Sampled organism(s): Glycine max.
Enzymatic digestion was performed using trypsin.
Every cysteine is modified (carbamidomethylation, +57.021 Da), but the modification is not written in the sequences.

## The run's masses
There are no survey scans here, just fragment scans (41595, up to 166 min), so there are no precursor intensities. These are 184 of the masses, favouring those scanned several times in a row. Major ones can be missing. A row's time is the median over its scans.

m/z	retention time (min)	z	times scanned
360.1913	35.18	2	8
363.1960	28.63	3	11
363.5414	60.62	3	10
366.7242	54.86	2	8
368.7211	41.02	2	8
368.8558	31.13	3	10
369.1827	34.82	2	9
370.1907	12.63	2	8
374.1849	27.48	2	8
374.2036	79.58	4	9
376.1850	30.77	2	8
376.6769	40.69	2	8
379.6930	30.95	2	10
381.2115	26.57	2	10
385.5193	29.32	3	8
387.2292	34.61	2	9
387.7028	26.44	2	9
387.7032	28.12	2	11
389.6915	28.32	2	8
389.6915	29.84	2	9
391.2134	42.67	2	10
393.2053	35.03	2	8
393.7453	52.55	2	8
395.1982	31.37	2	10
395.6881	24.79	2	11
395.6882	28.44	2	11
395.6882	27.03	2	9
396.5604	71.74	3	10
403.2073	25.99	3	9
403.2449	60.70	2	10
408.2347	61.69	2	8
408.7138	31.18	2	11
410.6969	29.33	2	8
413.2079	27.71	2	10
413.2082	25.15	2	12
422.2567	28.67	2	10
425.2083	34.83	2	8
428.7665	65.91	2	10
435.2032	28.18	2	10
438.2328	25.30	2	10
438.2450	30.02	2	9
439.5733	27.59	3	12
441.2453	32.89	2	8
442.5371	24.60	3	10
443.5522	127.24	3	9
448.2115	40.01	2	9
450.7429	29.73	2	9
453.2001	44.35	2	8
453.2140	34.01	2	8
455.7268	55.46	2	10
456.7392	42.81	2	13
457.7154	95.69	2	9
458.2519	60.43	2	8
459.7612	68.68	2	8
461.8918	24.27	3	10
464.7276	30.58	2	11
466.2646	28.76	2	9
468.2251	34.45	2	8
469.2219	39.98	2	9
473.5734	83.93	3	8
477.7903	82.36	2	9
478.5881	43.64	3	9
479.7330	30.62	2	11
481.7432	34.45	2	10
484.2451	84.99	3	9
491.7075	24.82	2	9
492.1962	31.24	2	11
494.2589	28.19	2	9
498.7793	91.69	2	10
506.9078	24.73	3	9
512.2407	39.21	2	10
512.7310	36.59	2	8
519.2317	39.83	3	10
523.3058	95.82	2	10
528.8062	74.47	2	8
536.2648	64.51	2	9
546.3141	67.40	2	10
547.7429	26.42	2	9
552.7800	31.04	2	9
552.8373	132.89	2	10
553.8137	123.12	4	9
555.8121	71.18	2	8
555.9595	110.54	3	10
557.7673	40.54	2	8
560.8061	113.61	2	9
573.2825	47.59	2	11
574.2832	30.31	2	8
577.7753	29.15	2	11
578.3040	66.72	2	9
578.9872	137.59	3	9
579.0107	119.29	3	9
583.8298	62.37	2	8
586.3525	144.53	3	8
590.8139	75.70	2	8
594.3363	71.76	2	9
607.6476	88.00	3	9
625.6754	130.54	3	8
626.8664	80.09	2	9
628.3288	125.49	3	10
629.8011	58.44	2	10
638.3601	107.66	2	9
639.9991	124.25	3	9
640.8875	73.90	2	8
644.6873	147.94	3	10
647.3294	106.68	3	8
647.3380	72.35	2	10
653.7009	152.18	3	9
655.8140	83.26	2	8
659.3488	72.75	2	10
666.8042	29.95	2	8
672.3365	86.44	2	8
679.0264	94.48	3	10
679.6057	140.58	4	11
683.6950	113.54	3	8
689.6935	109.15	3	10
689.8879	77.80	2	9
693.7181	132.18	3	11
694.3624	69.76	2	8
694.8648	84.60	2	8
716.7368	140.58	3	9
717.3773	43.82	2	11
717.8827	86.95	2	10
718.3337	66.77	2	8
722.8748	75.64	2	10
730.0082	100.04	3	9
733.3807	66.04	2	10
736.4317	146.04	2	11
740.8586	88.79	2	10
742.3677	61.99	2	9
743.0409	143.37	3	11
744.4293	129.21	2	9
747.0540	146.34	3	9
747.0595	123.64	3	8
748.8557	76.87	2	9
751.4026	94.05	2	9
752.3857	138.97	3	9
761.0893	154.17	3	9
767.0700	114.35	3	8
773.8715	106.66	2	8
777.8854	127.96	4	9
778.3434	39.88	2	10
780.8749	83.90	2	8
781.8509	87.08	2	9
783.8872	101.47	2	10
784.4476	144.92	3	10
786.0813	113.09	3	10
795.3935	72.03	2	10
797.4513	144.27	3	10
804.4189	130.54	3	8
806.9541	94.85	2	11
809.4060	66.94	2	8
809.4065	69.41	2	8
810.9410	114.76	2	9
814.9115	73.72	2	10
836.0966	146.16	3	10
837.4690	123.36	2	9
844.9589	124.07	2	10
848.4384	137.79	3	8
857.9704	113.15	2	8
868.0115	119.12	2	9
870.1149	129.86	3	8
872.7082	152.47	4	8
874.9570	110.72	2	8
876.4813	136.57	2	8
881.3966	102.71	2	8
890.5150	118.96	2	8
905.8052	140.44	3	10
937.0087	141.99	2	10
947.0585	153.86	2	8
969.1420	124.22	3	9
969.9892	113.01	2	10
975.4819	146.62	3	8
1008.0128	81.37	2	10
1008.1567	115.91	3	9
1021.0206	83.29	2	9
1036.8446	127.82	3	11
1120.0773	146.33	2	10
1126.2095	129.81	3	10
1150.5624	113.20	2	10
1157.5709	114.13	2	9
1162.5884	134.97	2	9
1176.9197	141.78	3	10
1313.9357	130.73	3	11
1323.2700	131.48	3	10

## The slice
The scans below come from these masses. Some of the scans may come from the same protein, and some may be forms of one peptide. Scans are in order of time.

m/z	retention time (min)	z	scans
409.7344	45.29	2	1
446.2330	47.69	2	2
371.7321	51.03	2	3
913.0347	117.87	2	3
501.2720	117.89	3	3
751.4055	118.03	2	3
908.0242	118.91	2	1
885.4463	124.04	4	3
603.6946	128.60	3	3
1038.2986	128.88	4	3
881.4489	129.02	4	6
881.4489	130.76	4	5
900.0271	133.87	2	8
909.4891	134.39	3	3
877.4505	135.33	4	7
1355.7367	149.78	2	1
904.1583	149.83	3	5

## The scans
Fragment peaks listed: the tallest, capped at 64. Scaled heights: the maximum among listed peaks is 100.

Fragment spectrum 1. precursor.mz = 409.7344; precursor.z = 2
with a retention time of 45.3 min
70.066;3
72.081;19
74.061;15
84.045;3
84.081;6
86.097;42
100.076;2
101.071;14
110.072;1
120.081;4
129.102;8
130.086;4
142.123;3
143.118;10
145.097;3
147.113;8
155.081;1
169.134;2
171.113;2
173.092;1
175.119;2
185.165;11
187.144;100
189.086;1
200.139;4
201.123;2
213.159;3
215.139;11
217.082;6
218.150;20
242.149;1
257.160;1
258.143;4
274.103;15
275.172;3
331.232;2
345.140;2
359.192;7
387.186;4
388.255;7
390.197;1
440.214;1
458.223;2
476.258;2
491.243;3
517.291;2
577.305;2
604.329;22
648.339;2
Rank 1: TLSEGIAK
Reliability: 99%
Source protein: a variant or close relative of Malate dehydrogenase (LOC100799793, C6TM03)
Identified fragments: a1 (74.061), imm(E-H2O) (84.045), imm(K-NH3) (84.081), imm(L/I) (86.097), y1-H2O (129.102), y1-NH3 (130.086), internal GI-CO (143.118), y1 (147.113), internal GI (171.113), a2 (187.144), internal SE-CO (189.086), y2-H2O (200.139), y2-NH3 (201.123), b2 (215.139), internal SE (217.082), y2 (218.150), internal GIA (242.149), internal SEG (274.103), y3 (331.232), internal LSEG (387.186), y4 (388.255), y6 (604.329)

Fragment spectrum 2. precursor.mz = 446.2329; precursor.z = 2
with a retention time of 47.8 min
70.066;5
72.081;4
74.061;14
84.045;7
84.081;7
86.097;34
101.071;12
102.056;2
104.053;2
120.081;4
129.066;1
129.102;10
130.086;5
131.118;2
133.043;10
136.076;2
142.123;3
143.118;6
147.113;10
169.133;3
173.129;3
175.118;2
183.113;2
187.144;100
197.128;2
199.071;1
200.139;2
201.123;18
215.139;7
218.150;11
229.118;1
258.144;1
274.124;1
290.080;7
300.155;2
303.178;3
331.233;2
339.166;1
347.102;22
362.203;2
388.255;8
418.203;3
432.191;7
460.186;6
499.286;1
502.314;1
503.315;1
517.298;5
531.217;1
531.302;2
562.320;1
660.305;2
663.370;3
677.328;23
Rank 1: TLCEGIAK
Reliability: 99%
Source protein: Malate dehydrogenase (LOC100799793, C6TM03)
Identified fragments: a1 (74.061), imm(E-H2O) (84.045), imm(K-NH3) (84.081), imm(L/I) (86.097), imm(E) (102.056), y1-H2O (129.102), y1-NH3 (130.086), imm(C(cam)) (133.043), y1 (147.113), a2 (187.144), b2-H2O (197.128), y2-H2O (200.139), y2-NH3 (201.123), b2 (215.139), y2 (218.150), internal LC (274.124), internal CE (290.080), internal EGI (300.155), y3 (331.233), y6²⁺ (339.166), internal CEG (347.102), y4 (388.255), internal LCEG (460.186), y5-H2O (499.286), y5 (517.298), y6-NH3 (660.305), y6 (677.328)

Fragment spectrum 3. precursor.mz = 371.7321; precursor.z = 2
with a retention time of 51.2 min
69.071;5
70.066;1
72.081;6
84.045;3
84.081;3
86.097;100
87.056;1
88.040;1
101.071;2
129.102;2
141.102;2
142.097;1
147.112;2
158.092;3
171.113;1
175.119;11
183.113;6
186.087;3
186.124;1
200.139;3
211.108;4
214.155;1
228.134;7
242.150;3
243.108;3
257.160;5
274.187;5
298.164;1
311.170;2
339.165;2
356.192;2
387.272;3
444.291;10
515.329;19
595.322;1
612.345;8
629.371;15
Rank 1: INAGIVR
Reliability: 99%
Source protein: Malate dehydrogenase (LOC100799793, C6TM03)
Identified fragments: imm(V) (72.081), imm(L/I) (86.097), imm(N) (87.056), y1-NH3 (158.092), internal GI (171.113), y1 (175.119), internal NA (186.087), a2 (200.139), b2-NH3 (211.108), b2 (228.134), internal AGI (242.150), internal NAG (243.108), y2-NH3 (257.160), y2 (274.187), b4-NH3 (339.165), b4 (356.192), y3 (387.272), y4 (444.291), y5 (515.329), y6-NH3 (612.345), y6 (629.371)

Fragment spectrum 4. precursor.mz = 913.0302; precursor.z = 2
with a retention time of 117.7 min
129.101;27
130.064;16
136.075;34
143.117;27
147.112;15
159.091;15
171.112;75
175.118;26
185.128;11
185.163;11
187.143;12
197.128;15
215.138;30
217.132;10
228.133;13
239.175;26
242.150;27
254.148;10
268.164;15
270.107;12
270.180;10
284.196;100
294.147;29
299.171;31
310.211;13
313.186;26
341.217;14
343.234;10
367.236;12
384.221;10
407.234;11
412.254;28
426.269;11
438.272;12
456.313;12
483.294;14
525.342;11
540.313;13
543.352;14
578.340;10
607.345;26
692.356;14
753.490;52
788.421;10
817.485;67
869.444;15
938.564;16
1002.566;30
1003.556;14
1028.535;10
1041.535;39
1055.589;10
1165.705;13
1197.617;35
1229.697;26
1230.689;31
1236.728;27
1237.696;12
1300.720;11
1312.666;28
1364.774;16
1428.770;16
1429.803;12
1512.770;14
Rank 1: VAILGAAGGIGQPLSLLM[Oxidation]K
Reliability: 99%
Source protein: Malate dehydrogenase (LOC100799793, C6TM03)
Identified fragments: y1-H2O (129.101), a2 (143.117), y1 (147.112), b2 (171.112), internal GGI (228.133), internal LGA (242.150), b3 (284.196), y2 (294.147), internal IGQ (299.171), internal LGAA (313.186), y3-CH4SO (343.234), y3 (407.234), y4-CH4SO (456.313), b6 (525.342), y5-CH4SO (543.352), y5 (607.345), y7 (817.485), y9-CH4SO (938.564), y9 (1002.566), y12 (1229.697), y13-CH4SO (1236.728), y13 (1300.720), y15 (1428.770)

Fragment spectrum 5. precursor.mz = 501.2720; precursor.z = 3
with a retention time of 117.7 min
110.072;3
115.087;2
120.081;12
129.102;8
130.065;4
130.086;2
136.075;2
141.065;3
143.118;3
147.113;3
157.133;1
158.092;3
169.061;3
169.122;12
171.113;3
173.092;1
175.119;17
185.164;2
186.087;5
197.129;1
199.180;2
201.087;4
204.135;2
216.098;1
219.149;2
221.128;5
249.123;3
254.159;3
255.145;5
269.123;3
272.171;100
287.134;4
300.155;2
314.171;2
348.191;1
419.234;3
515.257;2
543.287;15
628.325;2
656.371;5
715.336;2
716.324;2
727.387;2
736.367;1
Rank 1: ANTFVAEILGVDPR
Reliability: 90%
Source protein: a variant or close relative of Malate dehydrogenase (LOC100799793, C6TM03)
Identified fragments: imm(F) (120.081), internal VA-CO (143.118), a2 (158.092), b2-NH3 (169.061), internal VA (171.113), internal AE-CO (173.092), y1 (175.119), b2 (186.087), internal AE (201.087), internal NT (216.098), internal TF-CO (221.128), internal TF (249.123), y2-H2O (254.159), y2-NH3 (255.145), b3-H2O (269.123), y2 (272.171), b3 (287.134), internal VAE (300.155), internal AEI (314.171), internal TFV (348.191), b5-H2O (515.257), y5 (543.287), y6 (656.371), b7-H2O (715.336), b7-NH3 (716.324)

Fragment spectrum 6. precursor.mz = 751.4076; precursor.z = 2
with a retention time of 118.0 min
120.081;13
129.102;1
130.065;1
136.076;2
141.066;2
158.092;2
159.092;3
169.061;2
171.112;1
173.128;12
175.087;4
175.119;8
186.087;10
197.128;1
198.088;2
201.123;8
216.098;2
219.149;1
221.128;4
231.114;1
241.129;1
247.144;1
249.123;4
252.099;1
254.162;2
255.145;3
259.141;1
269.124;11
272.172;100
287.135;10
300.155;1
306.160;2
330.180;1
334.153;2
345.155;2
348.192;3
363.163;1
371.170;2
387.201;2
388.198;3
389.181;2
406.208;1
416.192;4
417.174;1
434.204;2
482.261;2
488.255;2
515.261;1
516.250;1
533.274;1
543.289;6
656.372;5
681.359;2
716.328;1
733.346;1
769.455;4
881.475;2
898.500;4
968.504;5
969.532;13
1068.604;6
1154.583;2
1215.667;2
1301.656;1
The same neutral mass as scan 5, in a different charge state and at about the same time. Recurring here: that scan's b2, b3, y1, y2, y5 and y6.
Rank 1: ANTFVAEILGVDPR
Reliability: 99%
Source protein: a variant or close relative of Malate dehydrogenase (LOC100799793, C6TM03)
Identified fragments: imm(F) (120.081), a2 (158.092), b2-NH3 (169.061), internal VA (171.112), y1 (175.119), b2 (186.087), internal NT-H2O (198.088), internal NT (216.098), internal FV-CO (219.149), internal TF-CO (221.128), internal TF-H2O (231.114), internal FV (247.144), internal TF (249.123), y2-H2O (254.162), y2-NH3 (255.145), a3 (259.141), b3-H2O (269.124), y2 (272.172), b3 (287.135), internal VAE (300.155), internal TFV-H2O (330.180), internal NTF-H2O (345.155), internal TFV (348.192), internal NTF (363.163), y3 (387.201), a4 (406.208), b4-H2O (416.192), b4-NH3 (417.174), b4 (434.204), b5-H2O (515.261), b5-NH3 (516.250), b5 (533.274), y5 (543.289), y6 (656.372), b7-NH3 (716.328), b7 (733.346), y7 (769.455), y8-NH3 (881.475), y8 (898.500), y9 (969.532), y10 (1068.604), y11 (1215.667)

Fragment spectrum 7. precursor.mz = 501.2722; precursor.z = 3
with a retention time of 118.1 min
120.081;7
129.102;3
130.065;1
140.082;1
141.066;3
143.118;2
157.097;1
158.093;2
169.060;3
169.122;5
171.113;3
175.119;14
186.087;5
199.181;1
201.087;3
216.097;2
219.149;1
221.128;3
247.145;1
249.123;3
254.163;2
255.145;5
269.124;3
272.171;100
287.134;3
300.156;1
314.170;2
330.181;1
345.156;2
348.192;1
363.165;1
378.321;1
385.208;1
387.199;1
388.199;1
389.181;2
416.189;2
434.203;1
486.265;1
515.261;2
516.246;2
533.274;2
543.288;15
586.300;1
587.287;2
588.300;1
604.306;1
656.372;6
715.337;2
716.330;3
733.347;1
Same precursor as scan 5 and at about the same time. Shared peaks include that scan's b2, b3, y1, y2, y5 and y6.
Rank 1: ANTFVAEILGVDPR
Reliability: 99%
Source protein: a variant or close relative of Malate dehydrogenase (LOC100799793, C6TM03)
Identified fragments: imm(F) (120.081), internal GV-CO (129.102), internal VA-CO (143.118), internal GV (157.097), a2 (158.093), b2-NH3 (169.060), internal VA (171.113), y1 (175.119), b2 (186.087), internal AE (201.087), internal NT (216.097), internal FV-CO (219.149), internal TF-CO (221.128), internal FV (247.145), internal TF (249.123), y2-H2O (254.163), y2-NH3 (255.145), b3-H2O (269.124), y2 (272.171), b3 (287.134), internal VAE (300.156), internal AEI (314.170), internal TFV-H2O (330.181), internal NTF-H2O (345.156), internal TFV (348.192), internal NTF (363.165), internal LGVD (385.208), y3 (387.199), b4-H2O (416.189), b4 (434.203), y4 (486.265), b5-H2O (515.261), b5-NH3 (516.246), b5 (533.274), y5 (543.288), b6-H2O (586.300), b6-NH3 (587.287), b6 (604.306), y6 (656.372), b7-H2O (715.337), b7-NH3 (716.330), b7 (733.347)

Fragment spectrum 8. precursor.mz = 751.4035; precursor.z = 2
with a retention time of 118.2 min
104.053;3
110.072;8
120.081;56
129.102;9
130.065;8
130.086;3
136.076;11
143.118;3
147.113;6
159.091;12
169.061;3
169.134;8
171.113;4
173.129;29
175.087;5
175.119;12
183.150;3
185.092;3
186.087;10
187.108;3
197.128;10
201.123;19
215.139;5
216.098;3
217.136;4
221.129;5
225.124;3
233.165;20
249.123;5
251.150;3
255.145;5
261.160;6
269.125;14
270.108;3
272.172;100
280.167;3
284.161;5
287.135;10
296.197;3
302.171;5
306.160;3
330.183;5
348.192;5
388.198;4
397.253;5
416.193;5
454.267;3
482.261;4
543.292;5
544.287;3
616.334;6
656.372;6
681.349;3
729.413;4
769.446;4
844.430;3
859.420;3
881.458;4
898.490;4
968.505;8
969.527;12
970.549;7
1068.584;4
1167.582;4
Same neutral mass as scan 5, in a different charge state and at about the same time. Recurring here: scan 5's b2, b3, y1, y2, y5 and y6.
Rank 1: ANTFVAEILGVDPR
Reliability: 99%
Source protein: a variant or close relative of Malate dehydrogenase (LOC100799793, C6TM03)
Identified fragments: imm(F) (120.081), internal VA-CO (143.118), b2-NH3 (169.061), internal VA (171.113), y1 (175.119), b2 (186.087), internal NT (216.098), internal TF-CO (221.129), internal TF (249.123), y2-NH3 (255.145), b3-H2O (269.125), b3-NH3 (270.108), y2 (272.172), b3 (287.135), internal TFV-H2O (330.183), internal TFV (348.192), b4-H2O (416.193), y5 (543.292), y6 (656.372), y7 (769.446), y8-NH3 (881.458), y8 (898.490), y9 (969.527), y10 (1068.584)

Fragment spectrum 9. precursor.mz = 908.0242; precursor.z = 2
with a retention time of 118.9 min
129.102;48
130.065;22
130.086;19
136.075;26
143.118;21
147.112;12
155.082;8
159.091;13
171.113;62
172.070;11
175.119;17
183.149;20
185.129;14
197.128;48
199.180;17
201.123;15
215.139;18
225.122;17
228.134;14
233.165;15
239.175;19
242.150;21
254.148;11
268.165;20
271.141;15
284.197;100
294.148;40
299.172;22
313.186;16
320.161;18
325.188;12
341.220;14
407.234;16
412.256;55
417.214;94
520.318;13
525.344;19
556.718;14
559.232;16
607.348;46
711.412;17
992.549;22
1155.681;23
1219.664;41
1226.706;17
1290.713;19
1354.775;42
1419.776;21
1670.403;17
Rank 1: VAILGAAGGIGQSLSLLM[Oxidation]K
Reliability: 99%
Source protein: a variant or close relative of Malate dehydrogenase (LOC100799793, C6TM03)
Identified fragments: y1-H2O (129.102), y1-NH3 (130.086), a2 (143.118), y1 (147.112), b2 (171.113), internal GGI (228.134), internal LGA (242.150), b3 (284.197), y2 (294.148), internal IGQ (299.172), internal LGAA (313.186), y3 (407.234), y4 (520.318), b6 (525.344), y5 (607.348), y9 (992.549), y12 (1219.664), y13-CH4SO (1226.706), y13 (1290.713), y15-CH4SO (1354.775)

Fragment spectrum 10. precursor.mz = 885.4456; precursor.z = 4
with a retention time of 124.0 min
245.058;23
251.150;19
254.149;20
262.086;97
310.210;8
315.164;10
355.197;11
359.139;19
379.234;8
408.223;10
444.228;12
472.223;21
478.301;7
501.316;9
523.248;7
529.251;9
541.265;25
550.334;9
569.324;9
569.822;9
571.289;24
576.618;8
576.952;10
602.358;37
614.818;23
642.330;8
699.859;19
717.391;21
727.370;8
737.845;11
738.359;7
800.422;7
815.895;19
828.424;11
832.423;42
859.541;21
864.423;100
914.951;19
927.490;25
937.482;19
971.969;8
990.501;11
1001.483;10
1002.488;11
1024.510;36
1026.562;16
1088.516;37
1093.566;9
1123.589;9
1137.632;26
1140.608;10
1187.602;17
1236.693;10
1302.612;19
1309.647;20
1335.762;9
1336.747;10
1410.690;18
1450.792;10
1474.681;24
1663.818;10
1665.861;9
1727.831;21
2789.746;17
Rank 1: M[Oxidation]NPLVSVLHLYDVVNTPGVTADVSHM[Oxidation]DTGAVVR
Reliability: 98%
Source protein: Malate dehydrogenase (LOC100799793, C6TM03)
Identified fragments: b2-NH3 (245.058), internal LH (251.150), internal PGV (254.149), b2 (262.086), internal PLV (310.210), internal VNT (315.164), internal TPGV (355.197), b3 (359.139), b4-CH4SO (408.223), a4 (444.228), b4 (472.223), y5 (501.316), internal PGVTAD (541.265), b5 (571.289), y17³⁺ (576.618), y17³⁺+i (576.952), y6 (602.358), b12²⁺ (699.859), y7 (717.391), y14²⁺ (737.845), y8-CH4SO (800.422), y16²⁺ (815.895), y8 (864.423), y18²⁺ (914.951), y9-CH4SO (937.482), y19²⁺ (971.969), b9-NH3 (990.501), y9 (1001.483), y9+i (1002.488), y10 (1088.516), y11-CH4SO (1123.589), y12 (1302.612), y13-CH4SO (1309.647), y14-CH4SO (1410.690), y14 (1474.681), y17 (1727.831)

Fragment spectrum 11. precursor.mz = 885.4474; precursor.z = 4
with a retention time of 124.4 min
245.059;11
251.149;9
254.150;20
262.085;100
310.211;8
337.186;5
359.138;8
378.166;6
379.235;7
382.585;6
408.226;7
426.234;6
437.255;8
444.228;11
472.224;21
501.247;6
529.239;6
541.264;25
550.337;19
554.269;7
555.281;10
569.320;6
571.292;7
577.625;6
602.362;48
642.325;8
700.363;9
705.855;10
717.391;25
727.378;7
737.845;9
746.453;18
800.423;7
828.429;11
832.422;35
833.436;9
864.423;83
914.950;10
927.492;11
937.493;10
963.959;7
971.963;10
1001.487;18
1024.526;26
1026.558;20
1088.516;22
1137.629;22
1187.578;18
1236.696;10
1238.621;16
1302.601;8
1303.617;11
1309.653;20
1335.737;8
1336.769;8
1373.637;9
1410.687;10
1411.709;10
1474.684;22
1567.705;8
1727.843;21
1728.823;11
Same precursor as scan 10 and at about the same time. The peaks in common include that scan's y9, y10, y12, y14, y14²⁺, y17, y18²⁺ and y19²⁺.
Rank 1: M[Oxidation]NPLVSVLHLYDVVNTPGVTADVSHM[Oxidation]DTGAVVR
Reliability: 95%
Source protein: Malate dehydrogenase (LOC100799793, C6TM03)
Identified fragments: b2-NH3 (245.059), internal LH (251.149), internal PGV (254.150), b2 (262.085), internal PLV (310.211), b3 (359.138), internal YDV (378.166), b4-CH4SO (408.226), internal PGVTA (426.234), a4 (444.228), b4 (472.224), y9²⁺ (501.247), internal HLYD (529.239), internal PGVTAD (541.264), b5-NH3 (554.269), b5 (571.292), y6 (602.362), y7-NH3 (700.363), y14-CH4SO²⁺ (705.855), y7 (717.391), y14²⁺ (737.845), y8-CH4SO (800.423), y8 (864.423), y18²⁺ (914.950), y19²⁺ (971.963), y9 (1001.487), b19-NH3²⁺ (1024.526), y10 (1088.516), y11 (1187.578), y12 (1302.601), y13-CH4SO (1309.653), y13 (1373.637), b26²⁺ (1411.709), y14 (1474.684), y17 (1727.843)

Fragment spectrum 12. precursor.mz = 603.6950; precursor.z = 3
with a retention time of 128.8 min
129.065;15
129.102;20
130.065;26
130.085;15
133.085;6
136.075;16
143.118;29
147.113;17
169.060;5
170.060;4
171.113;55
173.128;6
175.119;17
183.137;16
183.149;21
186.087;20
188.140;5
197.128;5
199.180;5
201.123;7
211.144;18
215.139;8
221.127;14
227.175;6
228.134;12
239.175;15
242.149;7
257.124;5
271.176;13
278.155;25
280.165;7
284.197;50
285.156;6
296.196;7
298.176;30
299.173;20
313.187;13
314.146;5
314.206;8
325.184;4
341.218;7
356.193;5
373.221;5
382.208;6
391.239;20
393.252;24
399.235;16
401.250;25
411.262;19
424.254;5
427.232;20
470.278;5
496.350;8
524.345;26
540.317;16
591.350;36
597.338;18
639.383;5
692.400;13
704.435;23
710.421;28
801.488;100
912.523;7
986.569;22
Against scan 4, this peptide measures about 15.98 Da lighter. Shared peaks include that scan's b2, b3 and y1. Moved by the same mass: that scan's y5 to 591.350, y7 to 801.488, y9 to 986.569.
Rank 1: VAILGAAGGIGQPLSLLMK
Reliability: 99%
Source protein: Malate dehydrogenase (LOC100799793, C6TM03)
Identified fragments: internal GA (129.065), y1-H2O (129.102), y1-NH3 (130.085), a2 (143.118), y1 (147.113), b2 (171.113), internal LS-CO (173.128), internal PL-CO (183.149), internal GQ (186.087), internal IL-CO (199.180), internal LS (201.123), internal PL (211.144), internal IL (227.175), internal GGI (228.134), internal LGA (242.149), internal GAAG (257.124), y2 (278.155), internal PLS-H2O (280.165), b3 (284.197), internal GGIG (285.156), internal LSL-H2O (296.196), internal PLS (298.176), internal IGQ (299.173), internal LGAA (313.187), internal LSL (314.206), internal GIGQ (356.193), y3 (391.239), y7²⁺ (401.250), internal PLSL (411.262), internal PLSLL (524.345), y5 (591.350), b9-H2O (692.400), y6 (704.435), b9 (710.421), y7 (801.488), y8-NH3 (912.523), y9 (986.569)

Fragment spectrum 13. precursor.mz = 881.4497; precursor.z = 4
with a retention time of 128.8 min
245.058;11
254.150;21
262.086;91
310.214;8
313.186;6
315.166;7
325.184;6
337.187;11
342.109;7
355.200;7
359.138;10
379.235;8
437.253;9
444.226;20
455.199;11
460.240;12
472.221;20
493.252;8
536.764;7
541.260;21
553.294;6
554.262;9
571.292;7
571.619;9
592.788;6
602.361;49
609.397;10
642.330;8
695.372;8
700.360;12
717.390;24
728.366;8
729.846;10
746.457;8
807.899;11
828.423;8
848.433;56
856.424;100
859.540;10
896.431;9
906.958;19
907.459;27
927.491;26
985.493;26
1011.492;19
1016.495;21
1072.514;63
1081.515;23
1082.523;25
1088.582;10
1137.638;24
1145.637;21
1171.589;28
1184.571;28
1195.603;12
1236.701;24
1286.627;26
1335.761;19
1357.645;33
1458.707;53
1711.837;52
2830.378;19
Compared with scan 10, the neutral mass is about 15.98 Da lighter. Shared peaks include scan 10's b2, b3, b4, b5, y6 and y7. Shifted by that mass: scan 10's y8 to 848.433, y9 to 985.493, y10 to 1072.514, y12 to 1286.627, y14 to 1458.707.
Rank 1: M[Oxidation]NPLVSVLHLYDVVNTPGVTADVSHMDTGAVVR
Reliability: 99%
Source protein: Malate dehydrogenase (LOC100799793, C6TM03)
Identified fragments: b2-NH3 (245.058), internal PGV (254.150), b2 (262.086), internal PLV (310.214), internal VVN (313.186), internal VNT (315.166), b3-NH3 (342.109), internal TPGV (355.200), b3 (359.138), internal SVLH (437.253), a4 (444.226), b4-NH3 (455.199), b4 (472.221), y9²⁺ (493.252), y10²⁺ (536.764), internal PGVTAD (541.260), b5-NH3 (554.262), b5 (571.292), y6 (602.361), internal PLVSVL (609.397), y7-NH3 (700.360), y7 (717.390), y14²⁺ (729.846), y16²⁺ (807.899), y8 (848.433), y17²⁺ (856.424), y18²⁺ (906.958), y18²⁺+i (907.459), y9 (985.493), y10 (1072.514), y11 (1171.589), y12 (1286.627), y13 (1357.645), y14 (1458.707), y17 (1711.837)

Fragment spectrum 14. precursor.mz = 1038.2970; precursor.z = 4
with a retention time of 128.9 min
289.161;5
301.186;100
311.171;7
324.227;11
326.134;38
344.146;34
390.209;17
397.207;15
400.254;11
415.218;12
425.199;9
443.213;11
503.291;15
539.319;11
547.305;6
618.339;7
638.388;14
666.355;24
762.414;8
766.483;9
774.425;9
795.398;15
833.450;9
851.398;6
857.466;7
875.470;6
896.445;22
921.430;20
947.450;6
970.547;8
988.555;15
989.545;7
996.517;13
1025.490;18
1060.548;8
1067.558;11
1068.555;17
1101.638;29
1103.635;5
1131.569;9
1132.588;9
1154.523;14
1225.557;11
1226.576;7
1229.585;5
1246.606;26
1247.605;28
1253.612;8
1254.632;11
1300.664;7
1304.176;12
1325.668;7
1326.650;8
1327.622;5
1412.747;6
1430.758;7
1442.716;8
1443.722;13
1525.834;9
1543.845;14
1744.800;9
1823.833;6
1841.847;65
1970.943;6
Rank 1: EVDVPVVGGHAGVTILPLLSQVKPPSSFTAEETEYLTNR
Reliability: 90%
Source protein: a variant or close relative of Malate dehydrogenase (LOC100799793, C6TM03)
Identified fragments: y2 (289.161), internal ILP (324.227), b3-H2O (326.134), b3 (344.146), y3 (390.209), a4 (415.218), b4-H2O (425.199), b4 (443.213), y4 (503.291), internal PLLSQ (539.319), internal PLLSQV (638.388), y5 (666.355), y6 (795.398), y7 (896.445), y16²⁺ (921.430), y8 (1025.490), b11 (1060.548), y9 (1154.523), y10 (1225.557), y23²⁺ (1304.176), b15-H2O (1412.747), b15 (1430.758), b16-H2O (1525.834), b16 (1543.845), y15 (1744.800), y16-H2O (1823.833), y16 (1841.847)
Looks chimeric with: GPLENLADHLADPVNNNAWAYATNFVPGK (3+), giving y3 (301.186), b4 (397.207), y4 (400.254), y7 (762.414), y8 (833.450), b9 (947.450), y9 (996.517), b11 (1131.569), b12 (1246.606), b14 (1442.716)

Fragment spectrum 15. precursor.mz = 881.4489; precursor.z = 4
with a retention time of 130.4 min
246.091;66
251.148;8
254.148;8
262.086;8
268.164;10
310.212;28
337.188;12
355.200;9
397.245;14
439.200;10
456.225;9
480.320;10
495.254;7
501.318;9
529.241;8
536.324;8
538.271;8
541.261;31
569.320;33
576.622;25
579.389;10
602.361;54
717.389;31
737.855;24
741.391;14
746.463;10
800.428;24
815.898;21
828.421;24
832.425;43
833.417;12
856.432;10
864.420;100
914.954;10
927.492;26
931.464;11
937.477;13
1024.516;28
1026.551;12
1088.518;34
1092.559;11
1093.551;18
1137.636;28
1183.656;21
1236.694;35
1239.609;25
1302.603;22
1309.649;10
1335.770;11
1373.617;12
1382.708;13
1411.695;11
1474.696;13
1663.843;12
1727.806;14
Compared with scan 10, the neutral mass is about 15.99 Da lighter. The peaks in common include that scan's y10, y12, y14, y14²⁺, y16²⁺, y17, y17³⁺ and y18²⁺. Moved by the same mass: scan 10's b2 to 246.091, b4 to 456.225.
Rank 1: MNPLVSVLHLYDVVNTPGVTADVSHM[Oxidation]DTGAVVR
Reliability: 90%
Source protein: Malate dehydrogenase (LOC100799793, C6TM03)
Identified fragments: b2 (246.091), internal PGV (254.148), internal PLV (310.212), internal TPGV (355.200), internal PLVS (397.245), b4-NH3 (439.200), b4 (456.225), y5 (501.318), internal HLYD (529.241), b5-NH3 (538.271), internal PGVTAD (541.261), y17³⁺ (576.622), y6 (602.361), y7 (717.389), y14²⁺ (737.855), b7 (741.391), y8-CH4SO (800.428), y16²⁺ (815.898), y8 (864.420), y18²⁺ (914.954), y10-CH4SO (1024.516), y10 (1088.518), y12 (1302.603), y13-CH4SO (1309.649), b12 (1382.708), y14 (1474.696), y17-CH4SO (1663.843), y17 (1727.806)

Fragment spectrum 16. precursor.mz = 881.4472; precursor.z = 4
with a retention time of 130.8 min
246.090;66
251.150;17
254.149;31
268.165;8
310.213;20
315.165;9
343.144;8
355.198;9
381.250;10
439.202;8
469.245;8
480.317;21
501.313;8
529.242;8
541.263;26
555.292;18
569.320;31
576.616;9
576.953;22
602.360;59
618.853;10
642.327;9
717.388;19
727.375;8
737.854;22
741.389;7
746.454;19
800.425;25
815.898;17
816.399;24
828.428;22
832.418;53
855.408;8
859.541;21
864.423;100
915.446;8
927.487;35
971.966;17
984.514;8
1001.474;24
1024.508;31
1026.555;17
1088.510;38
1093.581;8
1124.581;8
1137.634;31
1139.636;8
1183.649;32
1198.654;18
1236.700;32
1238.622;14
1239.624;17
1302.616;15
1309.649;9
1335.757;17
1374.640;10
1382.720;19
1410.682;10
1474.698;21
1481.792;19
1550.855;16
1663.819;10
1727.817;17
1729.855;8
Same precursor as scan 15 and at about the same time. The peaks in common include scan 15's y8, y10, y12, y14, y14²⁺, y16²⁺, y17 and y17³⁺.
Rank 1: MNPLVSVLHLYDVVNTPGVTADVSHM[Oxidation]DTGAVVR
Reliability: 98%
Source protein: Malate dehydrogenase (LOC100799793, C6TM03)
Identified fragments: b2 (246.090), internal LH (251.150), internal PGV (254.149), internal PLV (310.213), internal VNT (315.165), b3 (343.144), internal TPGV (355.198), b4-NH3 (439.202), y5 (501.313), internal HLYD (529.242), internal PGVTAD (541.263), b5 (555.292), y17³⁺ (576.616), y6 (602.360), b6 (642.327), y7 (717.388), y14²⁺ (737.854), b7 (741.389), y8-CH4SO (800.425), y16²⁺ (815.898), y16²⁺+i (816.399), y17-H2O²⁺ (855.408), y8 (864.423), y19²⁺ (971.966), y9 (1001.474), y10 (1088.510), y12 (1302.616), y13-CH4SO (1309.649), b12 (1382.720), y14 (1474.698), b13 (1481.792), y17 (1727.817)

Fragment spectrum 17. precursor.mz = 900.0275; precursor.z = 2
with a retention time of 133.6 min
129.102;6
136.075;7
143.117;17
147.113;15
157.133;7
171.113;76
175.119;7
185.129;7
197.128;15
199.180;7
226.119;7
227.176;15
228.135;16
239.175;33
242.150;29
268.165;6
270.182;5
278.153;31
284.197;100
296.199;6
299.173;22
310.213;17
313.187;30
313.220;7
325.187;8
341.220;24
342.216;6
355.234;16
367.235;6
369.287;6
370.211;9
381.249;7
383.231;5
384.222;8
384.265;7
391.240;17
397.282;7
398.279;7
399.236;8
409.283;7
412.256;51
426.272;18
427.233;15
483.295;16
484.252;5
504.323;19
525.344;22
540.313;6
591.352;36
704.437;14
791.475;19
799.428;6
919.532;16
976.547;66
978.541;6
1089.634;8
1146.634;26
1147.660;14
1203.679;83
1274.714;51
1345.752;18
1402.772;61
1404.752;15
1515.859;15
Compared with scan 9, the neutral mass is about 15.99 Da lighter. Recurring here: scan 9's b2, b3, b6 and y1. Shifted by that mass: scan 9's y2 to 278.153, y3 to 391.240, y4 to 504.323, y5 to 591.352, y9 to 976.547.
Rank 1: VAILGAAGGIGQSLSLLMK
Reliability: 99%
Source protein: a variant or close relative of Malate dehydrogenase (LOC100799793, C6TM03)
Identified fragments: y1-H2O (129.102), a2 (143.117), y1 (147.113), internal AI-CO (157.133), b2 (171.113), internal AI (185.129), internal IL-CO (199.180), internal IL (227.176), internal GGI (228.135), internal LGA (242.150), y2 (278.153), b3 (284.197), internal IGQ (299.173), internal LGAA (313.187), internal AILG (355.234), a4 (369.287), y3 (391.240), b4 (397.282), y4 (504.323), b6 (525.344), y5 (591.352), y6 (704.437), y7 (791.475), y8 (919.532), y9 (976.547), y10 (1089.634), y12 (1203.679), y13 (1274.714), y14 (1345.752), y15 (1402.772), y16 (1515.859)

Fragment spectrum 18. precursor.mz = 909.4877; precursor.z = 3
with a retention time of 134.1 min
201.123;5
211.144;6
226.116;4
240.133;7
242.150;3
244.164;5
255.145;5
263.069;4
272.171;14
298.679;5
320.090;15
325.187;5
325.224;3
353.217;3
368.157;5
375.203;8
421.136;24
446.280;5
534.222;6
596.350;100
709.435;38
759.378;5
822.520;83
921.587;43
Rank 1: GFLGQQQLESALTGM[Oxidation]DLVIIPAGVPR
Reliability: 90%
Source protein: Malate dehydrogenase (LOC100799793, C6TM03)
Identified fragments: internal IP (211.144), internal PAG (226.116), internal QL (242.150), y2-NH3 (255.145), internal M[Oxidation]D (263.069), y2 (272.171), y6²⁺ (298.679), internal GM[Oxidation]D (320.090), internal PAGV (325.187), b4 (375.203), internal TGM[Oxidation]D (421.136), y6 (596.350), y7 (709.435), b7 (759.378), y8 (822.520), y9 (921.587)

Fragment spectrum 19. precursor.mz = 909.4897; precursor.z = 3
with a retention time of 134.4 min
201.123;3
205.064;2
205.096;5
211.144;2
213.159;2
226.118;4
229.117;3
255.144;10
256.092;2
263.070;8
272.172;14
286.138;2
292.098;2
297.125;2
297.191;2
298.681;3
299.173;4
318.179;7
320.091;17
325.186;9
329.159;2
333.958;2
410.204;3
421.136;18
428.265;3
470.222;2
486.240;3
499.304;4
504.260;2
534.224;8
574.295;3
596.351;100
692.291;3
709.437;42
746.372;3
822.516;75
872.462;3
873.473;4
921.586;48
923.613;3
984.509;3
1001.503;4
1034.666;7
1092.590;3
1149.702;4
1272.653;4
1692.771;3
The same precursor as scan 18 and at about the same time. Recurring here: that scan's y2, y6, y6²⁺, y7, y8 and y9.
Rank 1: GFLGQQQLESALTGM[Oxidation]DLVIIPAGVPR
Reliability: 99%
Source protein: Malate dehydrogenase (LOC100799793, C6TM03)
Identified fragments: internal DL-CO (201.123), internal GM[Oxidation] (205.064), b2 (205.096), internal IP (211.144), internal LV (213.159), internal PAG (226.118), internal DL (229.117), y2-NH3 (255.144), internal M[Oxidation]D (263.070), y2 (272.172), y6²⁺ (298.681), internal LGQ (299.173), b3 (318.179), internal GM[Oxidation]D (320.091), internal PAGV (325.186), internal TGM[Oxidation]D (421.136), y4 (428.265), b5-NH3 (486.240), y5 (499.304), y6 (596.351), y7 (709.437), y8 (822.516), b8 (872.462), y9 (921.586), b9 (1001.503), y10 (1034.666), y11 (1149.702), b12 (1272.653), b16 (1692.771)

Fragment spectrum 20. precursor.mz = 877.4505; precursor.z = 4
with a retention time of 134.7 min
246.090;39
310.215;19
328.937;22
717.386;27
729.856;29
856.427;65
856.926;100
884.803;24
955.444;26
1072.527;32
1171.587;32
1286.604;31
Against scan 16, this peptide measures about 15.99 Da lighter. Shared peaks include scan 16's b2 and y7. Moved by the same mass, divided by the ion's charge: that scan's y10 to 1072.527, y12 to 1286.604, y14²⁺ to 729.856.
Rank 1: MNPLVSVLHLYDVVNTPGVTADVSHMDTGAVVR
Reliability: 60%
Source protein: Malate dehydrogenase (LOC100799793, C6TM03), if the peptide is right
Identified fragments: b2 (246.090), y7 (717.386), y14²⁺ (729.856), y17²⁺ (856.427), y17²⁺+i (856.926), y19-NH3²⁺ (955.444), y10 (1072.527), y11 (1171.587), y12 (1286.604)

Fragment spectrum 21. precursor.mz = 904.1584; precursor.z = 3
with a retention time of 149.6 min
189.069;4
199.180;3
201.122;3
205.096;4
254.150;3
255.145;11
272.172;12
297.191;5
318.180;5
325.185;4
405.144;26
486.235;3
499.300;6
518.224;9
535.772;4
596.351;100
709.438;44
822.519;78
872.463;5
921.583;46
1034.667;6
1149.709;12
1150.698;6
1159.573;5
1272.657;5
Against scan 18, this peptide measures about 15.99 Da lighter. Recurring here: that scan's y2, y6, y7, y8 and y9.
Rank 1: GFLGQQQLESALTGMDLVIIPAGVPR
Reliability: 99%
Source protein: Malate dehydrogenase (LOC100799793, C6TM03)
Identified fragments: internal GM (189.069), b2 (205.096), internal GVP (254.150), y2-NH3 (255.145), y2 (272.172), b3 (318.180), internal PAGV (325.185), internal TGMD (405.144), b5-NH3 (486.235), y5 (499.300), y6 (596.351), y7 (709.438), y8 (822.519), b8 (872.463), y9 (921.583), y10 (1034.667), y11 (1149.709), b11 (1159.573), b12 (1272.657)

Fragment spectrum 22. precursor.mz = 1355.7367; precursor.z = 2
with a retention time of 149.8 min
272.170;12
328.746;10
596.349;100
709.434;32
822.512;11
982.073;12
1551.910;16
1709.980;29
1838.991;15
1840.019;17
Same neutral mass as scan 21, at another charge and at about the same time. The peaks in common include that scan's y2, y6, y7 and y8.
Rank 1: GFLGQQQLESALTGMDLVIIPAGVPR
Reliability: 90%
Source protein: Malate dehydrogenase (LOC100799793, C6TM03)
Identified fragments: y2 (272.170), y6 (596.349), y7 (709.434), y8 (822.512), y15 (1551.910), y17 (1709.980), y18 (1838.991)

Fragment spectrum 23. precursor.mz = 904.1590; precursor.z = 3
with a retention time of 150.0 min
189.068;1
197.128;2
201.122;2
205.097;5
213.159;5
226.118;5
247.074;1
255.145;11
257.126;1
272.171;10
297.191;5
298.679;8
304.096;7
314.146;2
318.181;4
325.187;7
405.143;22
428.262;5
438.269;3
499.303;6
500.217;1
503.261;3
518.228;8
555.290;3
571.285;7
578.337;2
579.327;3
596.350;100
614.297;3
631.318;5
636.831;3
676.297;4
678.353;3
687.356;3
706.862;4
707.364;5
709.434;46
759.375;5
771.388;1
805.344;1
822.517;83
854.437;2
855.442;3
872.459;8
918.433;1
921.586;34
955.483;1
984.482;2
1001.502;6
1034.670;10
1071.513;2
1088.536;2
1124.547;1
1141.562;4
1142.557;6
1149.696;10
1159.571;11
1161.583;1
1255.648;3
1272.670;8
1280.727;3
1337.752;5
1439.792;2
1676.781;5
The same precursor as scan 21 and at about the same time. Recurring here: that scan's y2, y5, y6, y7, y8, y9, y10 and y11.
Rank 1: GFLGQQQLESALTGMDLVIIPAGVPR
Reliability: 99%
Source protein: Malate dehydrogenase (LOC100799793, C6TM03)
Identified fragments: internal GM (189.068), internal VP (197.128), b2 (205.097), internal LV (213.159), internal PAG (226.118), internal MD (247.074), y2-NH3 (255.145), internal QQ (257.126), y2 (272.171), y6²⁺ (298.679), internal GMD (304.096), internal GQQ (314.146), b3 (318.181), internal PAGV (325.187), internal TGMD (405.143), y4 (428.262), y5 (499.303), b5 (503.261), y6-NH3 (579.327), y6 (596.350), b6-NH3 (614.297), b6 (631.318), y7 (709.434), b7 (759.375), y8 (822.517), b8-NH3 (855.442), b8 (872.459), y9 (921.586), b9-NH3 (984.482), b9 (1001.502), y10 (1034.670), b10-NH3 (1071.513), b10 (1088.536), b11-H2O (1141.562), b11-H2O+i (1142.557), y11 (1149.696), b11 (1159.571), y12 (1280.727), y13 (1337.752), b16 (1676.781)

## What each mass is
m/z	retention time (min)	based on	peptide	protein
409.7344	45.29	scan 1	TLSEGIAK	a variant or close relative of Malate dehydrogenase (C6TM03)
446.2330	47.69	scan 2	TLCEGIAK	Malate dehydrogenase (C6TM03)
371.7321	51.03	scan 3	INAGIVR	Malate dehydrogenase (C6TM03)
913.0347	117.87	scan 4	VAILGAAGGIGQPLSLLM[Oxidation]K	Malate dehydrogenase (C6TM03)
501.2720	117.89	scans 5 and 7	ANTFVAEILGVDPR	a variant or close relative of Malate dehydrogenase (C6TM03)
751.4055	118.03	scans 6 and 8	ANTFVAEILGVDPR	a variant or close relative of Malate dehydrogenase (C6TM03)
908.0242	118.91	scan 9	VAILGAAGGIGQSLSLLM[Oxidation]K	a variant or close relative of Malate dehydrogenase (C6TM03)
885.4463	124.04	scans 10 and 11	M[Oxidation]NPLVSVLHLYDVVNTPGVTADVSHM[Oxidation]DTGAVVR	Malate dehydrogenase (C6TM03)
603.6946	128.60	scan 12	VAILGAAGGIGQPLSLLMK	Malate dehydrogenase (C6TM03)
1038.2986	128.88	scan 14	EVDVPVVGGHAGVTILPLLSQVKPPSSFTAEETEYLTNR	a variant or close relative of Malate dehydrogenase (C6TM03)
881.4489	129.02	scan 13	M[Oxidation]NPLVSVLHLYDVVNTPGVTADVSHMDTGAVVR	Malate dehydrogenase (C6TM03)
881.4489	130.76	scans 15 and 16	MNPLVSVLHLYDVVNTPGVTADVSHM[Oxidation]DTGAVVR	Malate dehydrogenase (C6TM03)
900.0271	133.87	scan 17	VAILGAAGGIGQSLSLLMK	a variant or close relative of Malate dehydrogenase (C6TM03)
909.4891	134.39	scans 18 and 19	GFLGQQQLESALTGM[Oxidation]DLVIIPAGVPR	Malate dehydrogenase (C6TM03)
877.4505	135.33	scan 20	MNPLVSVLHLYDVVNTPGVTADVSHMDTGAVVR (uncertain)	Malate dehydrogenase (C6TM03), if the peptide is right
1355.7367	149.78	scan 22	GFLGQQQLESALTGMDLVIIPAGVPR	Malate dehydrogenase (C6TM03)
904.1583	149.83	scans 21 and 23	GFLGQQQLESALTGMDLVIIPAGVPR	Malate dehydrogenase (C6TM03)

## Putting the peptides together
- Scans 1, 2, 3, 4, 5, 6, 7, 8, 9, 10, 11, 12, 13, 14, 15, 16, 17, 18, 19, 21, 22 and 23: 9 peptides of Malate dehydrogenase (LOC100799793, C6TM03) or of its close relatives. Scan 20 may belong here too.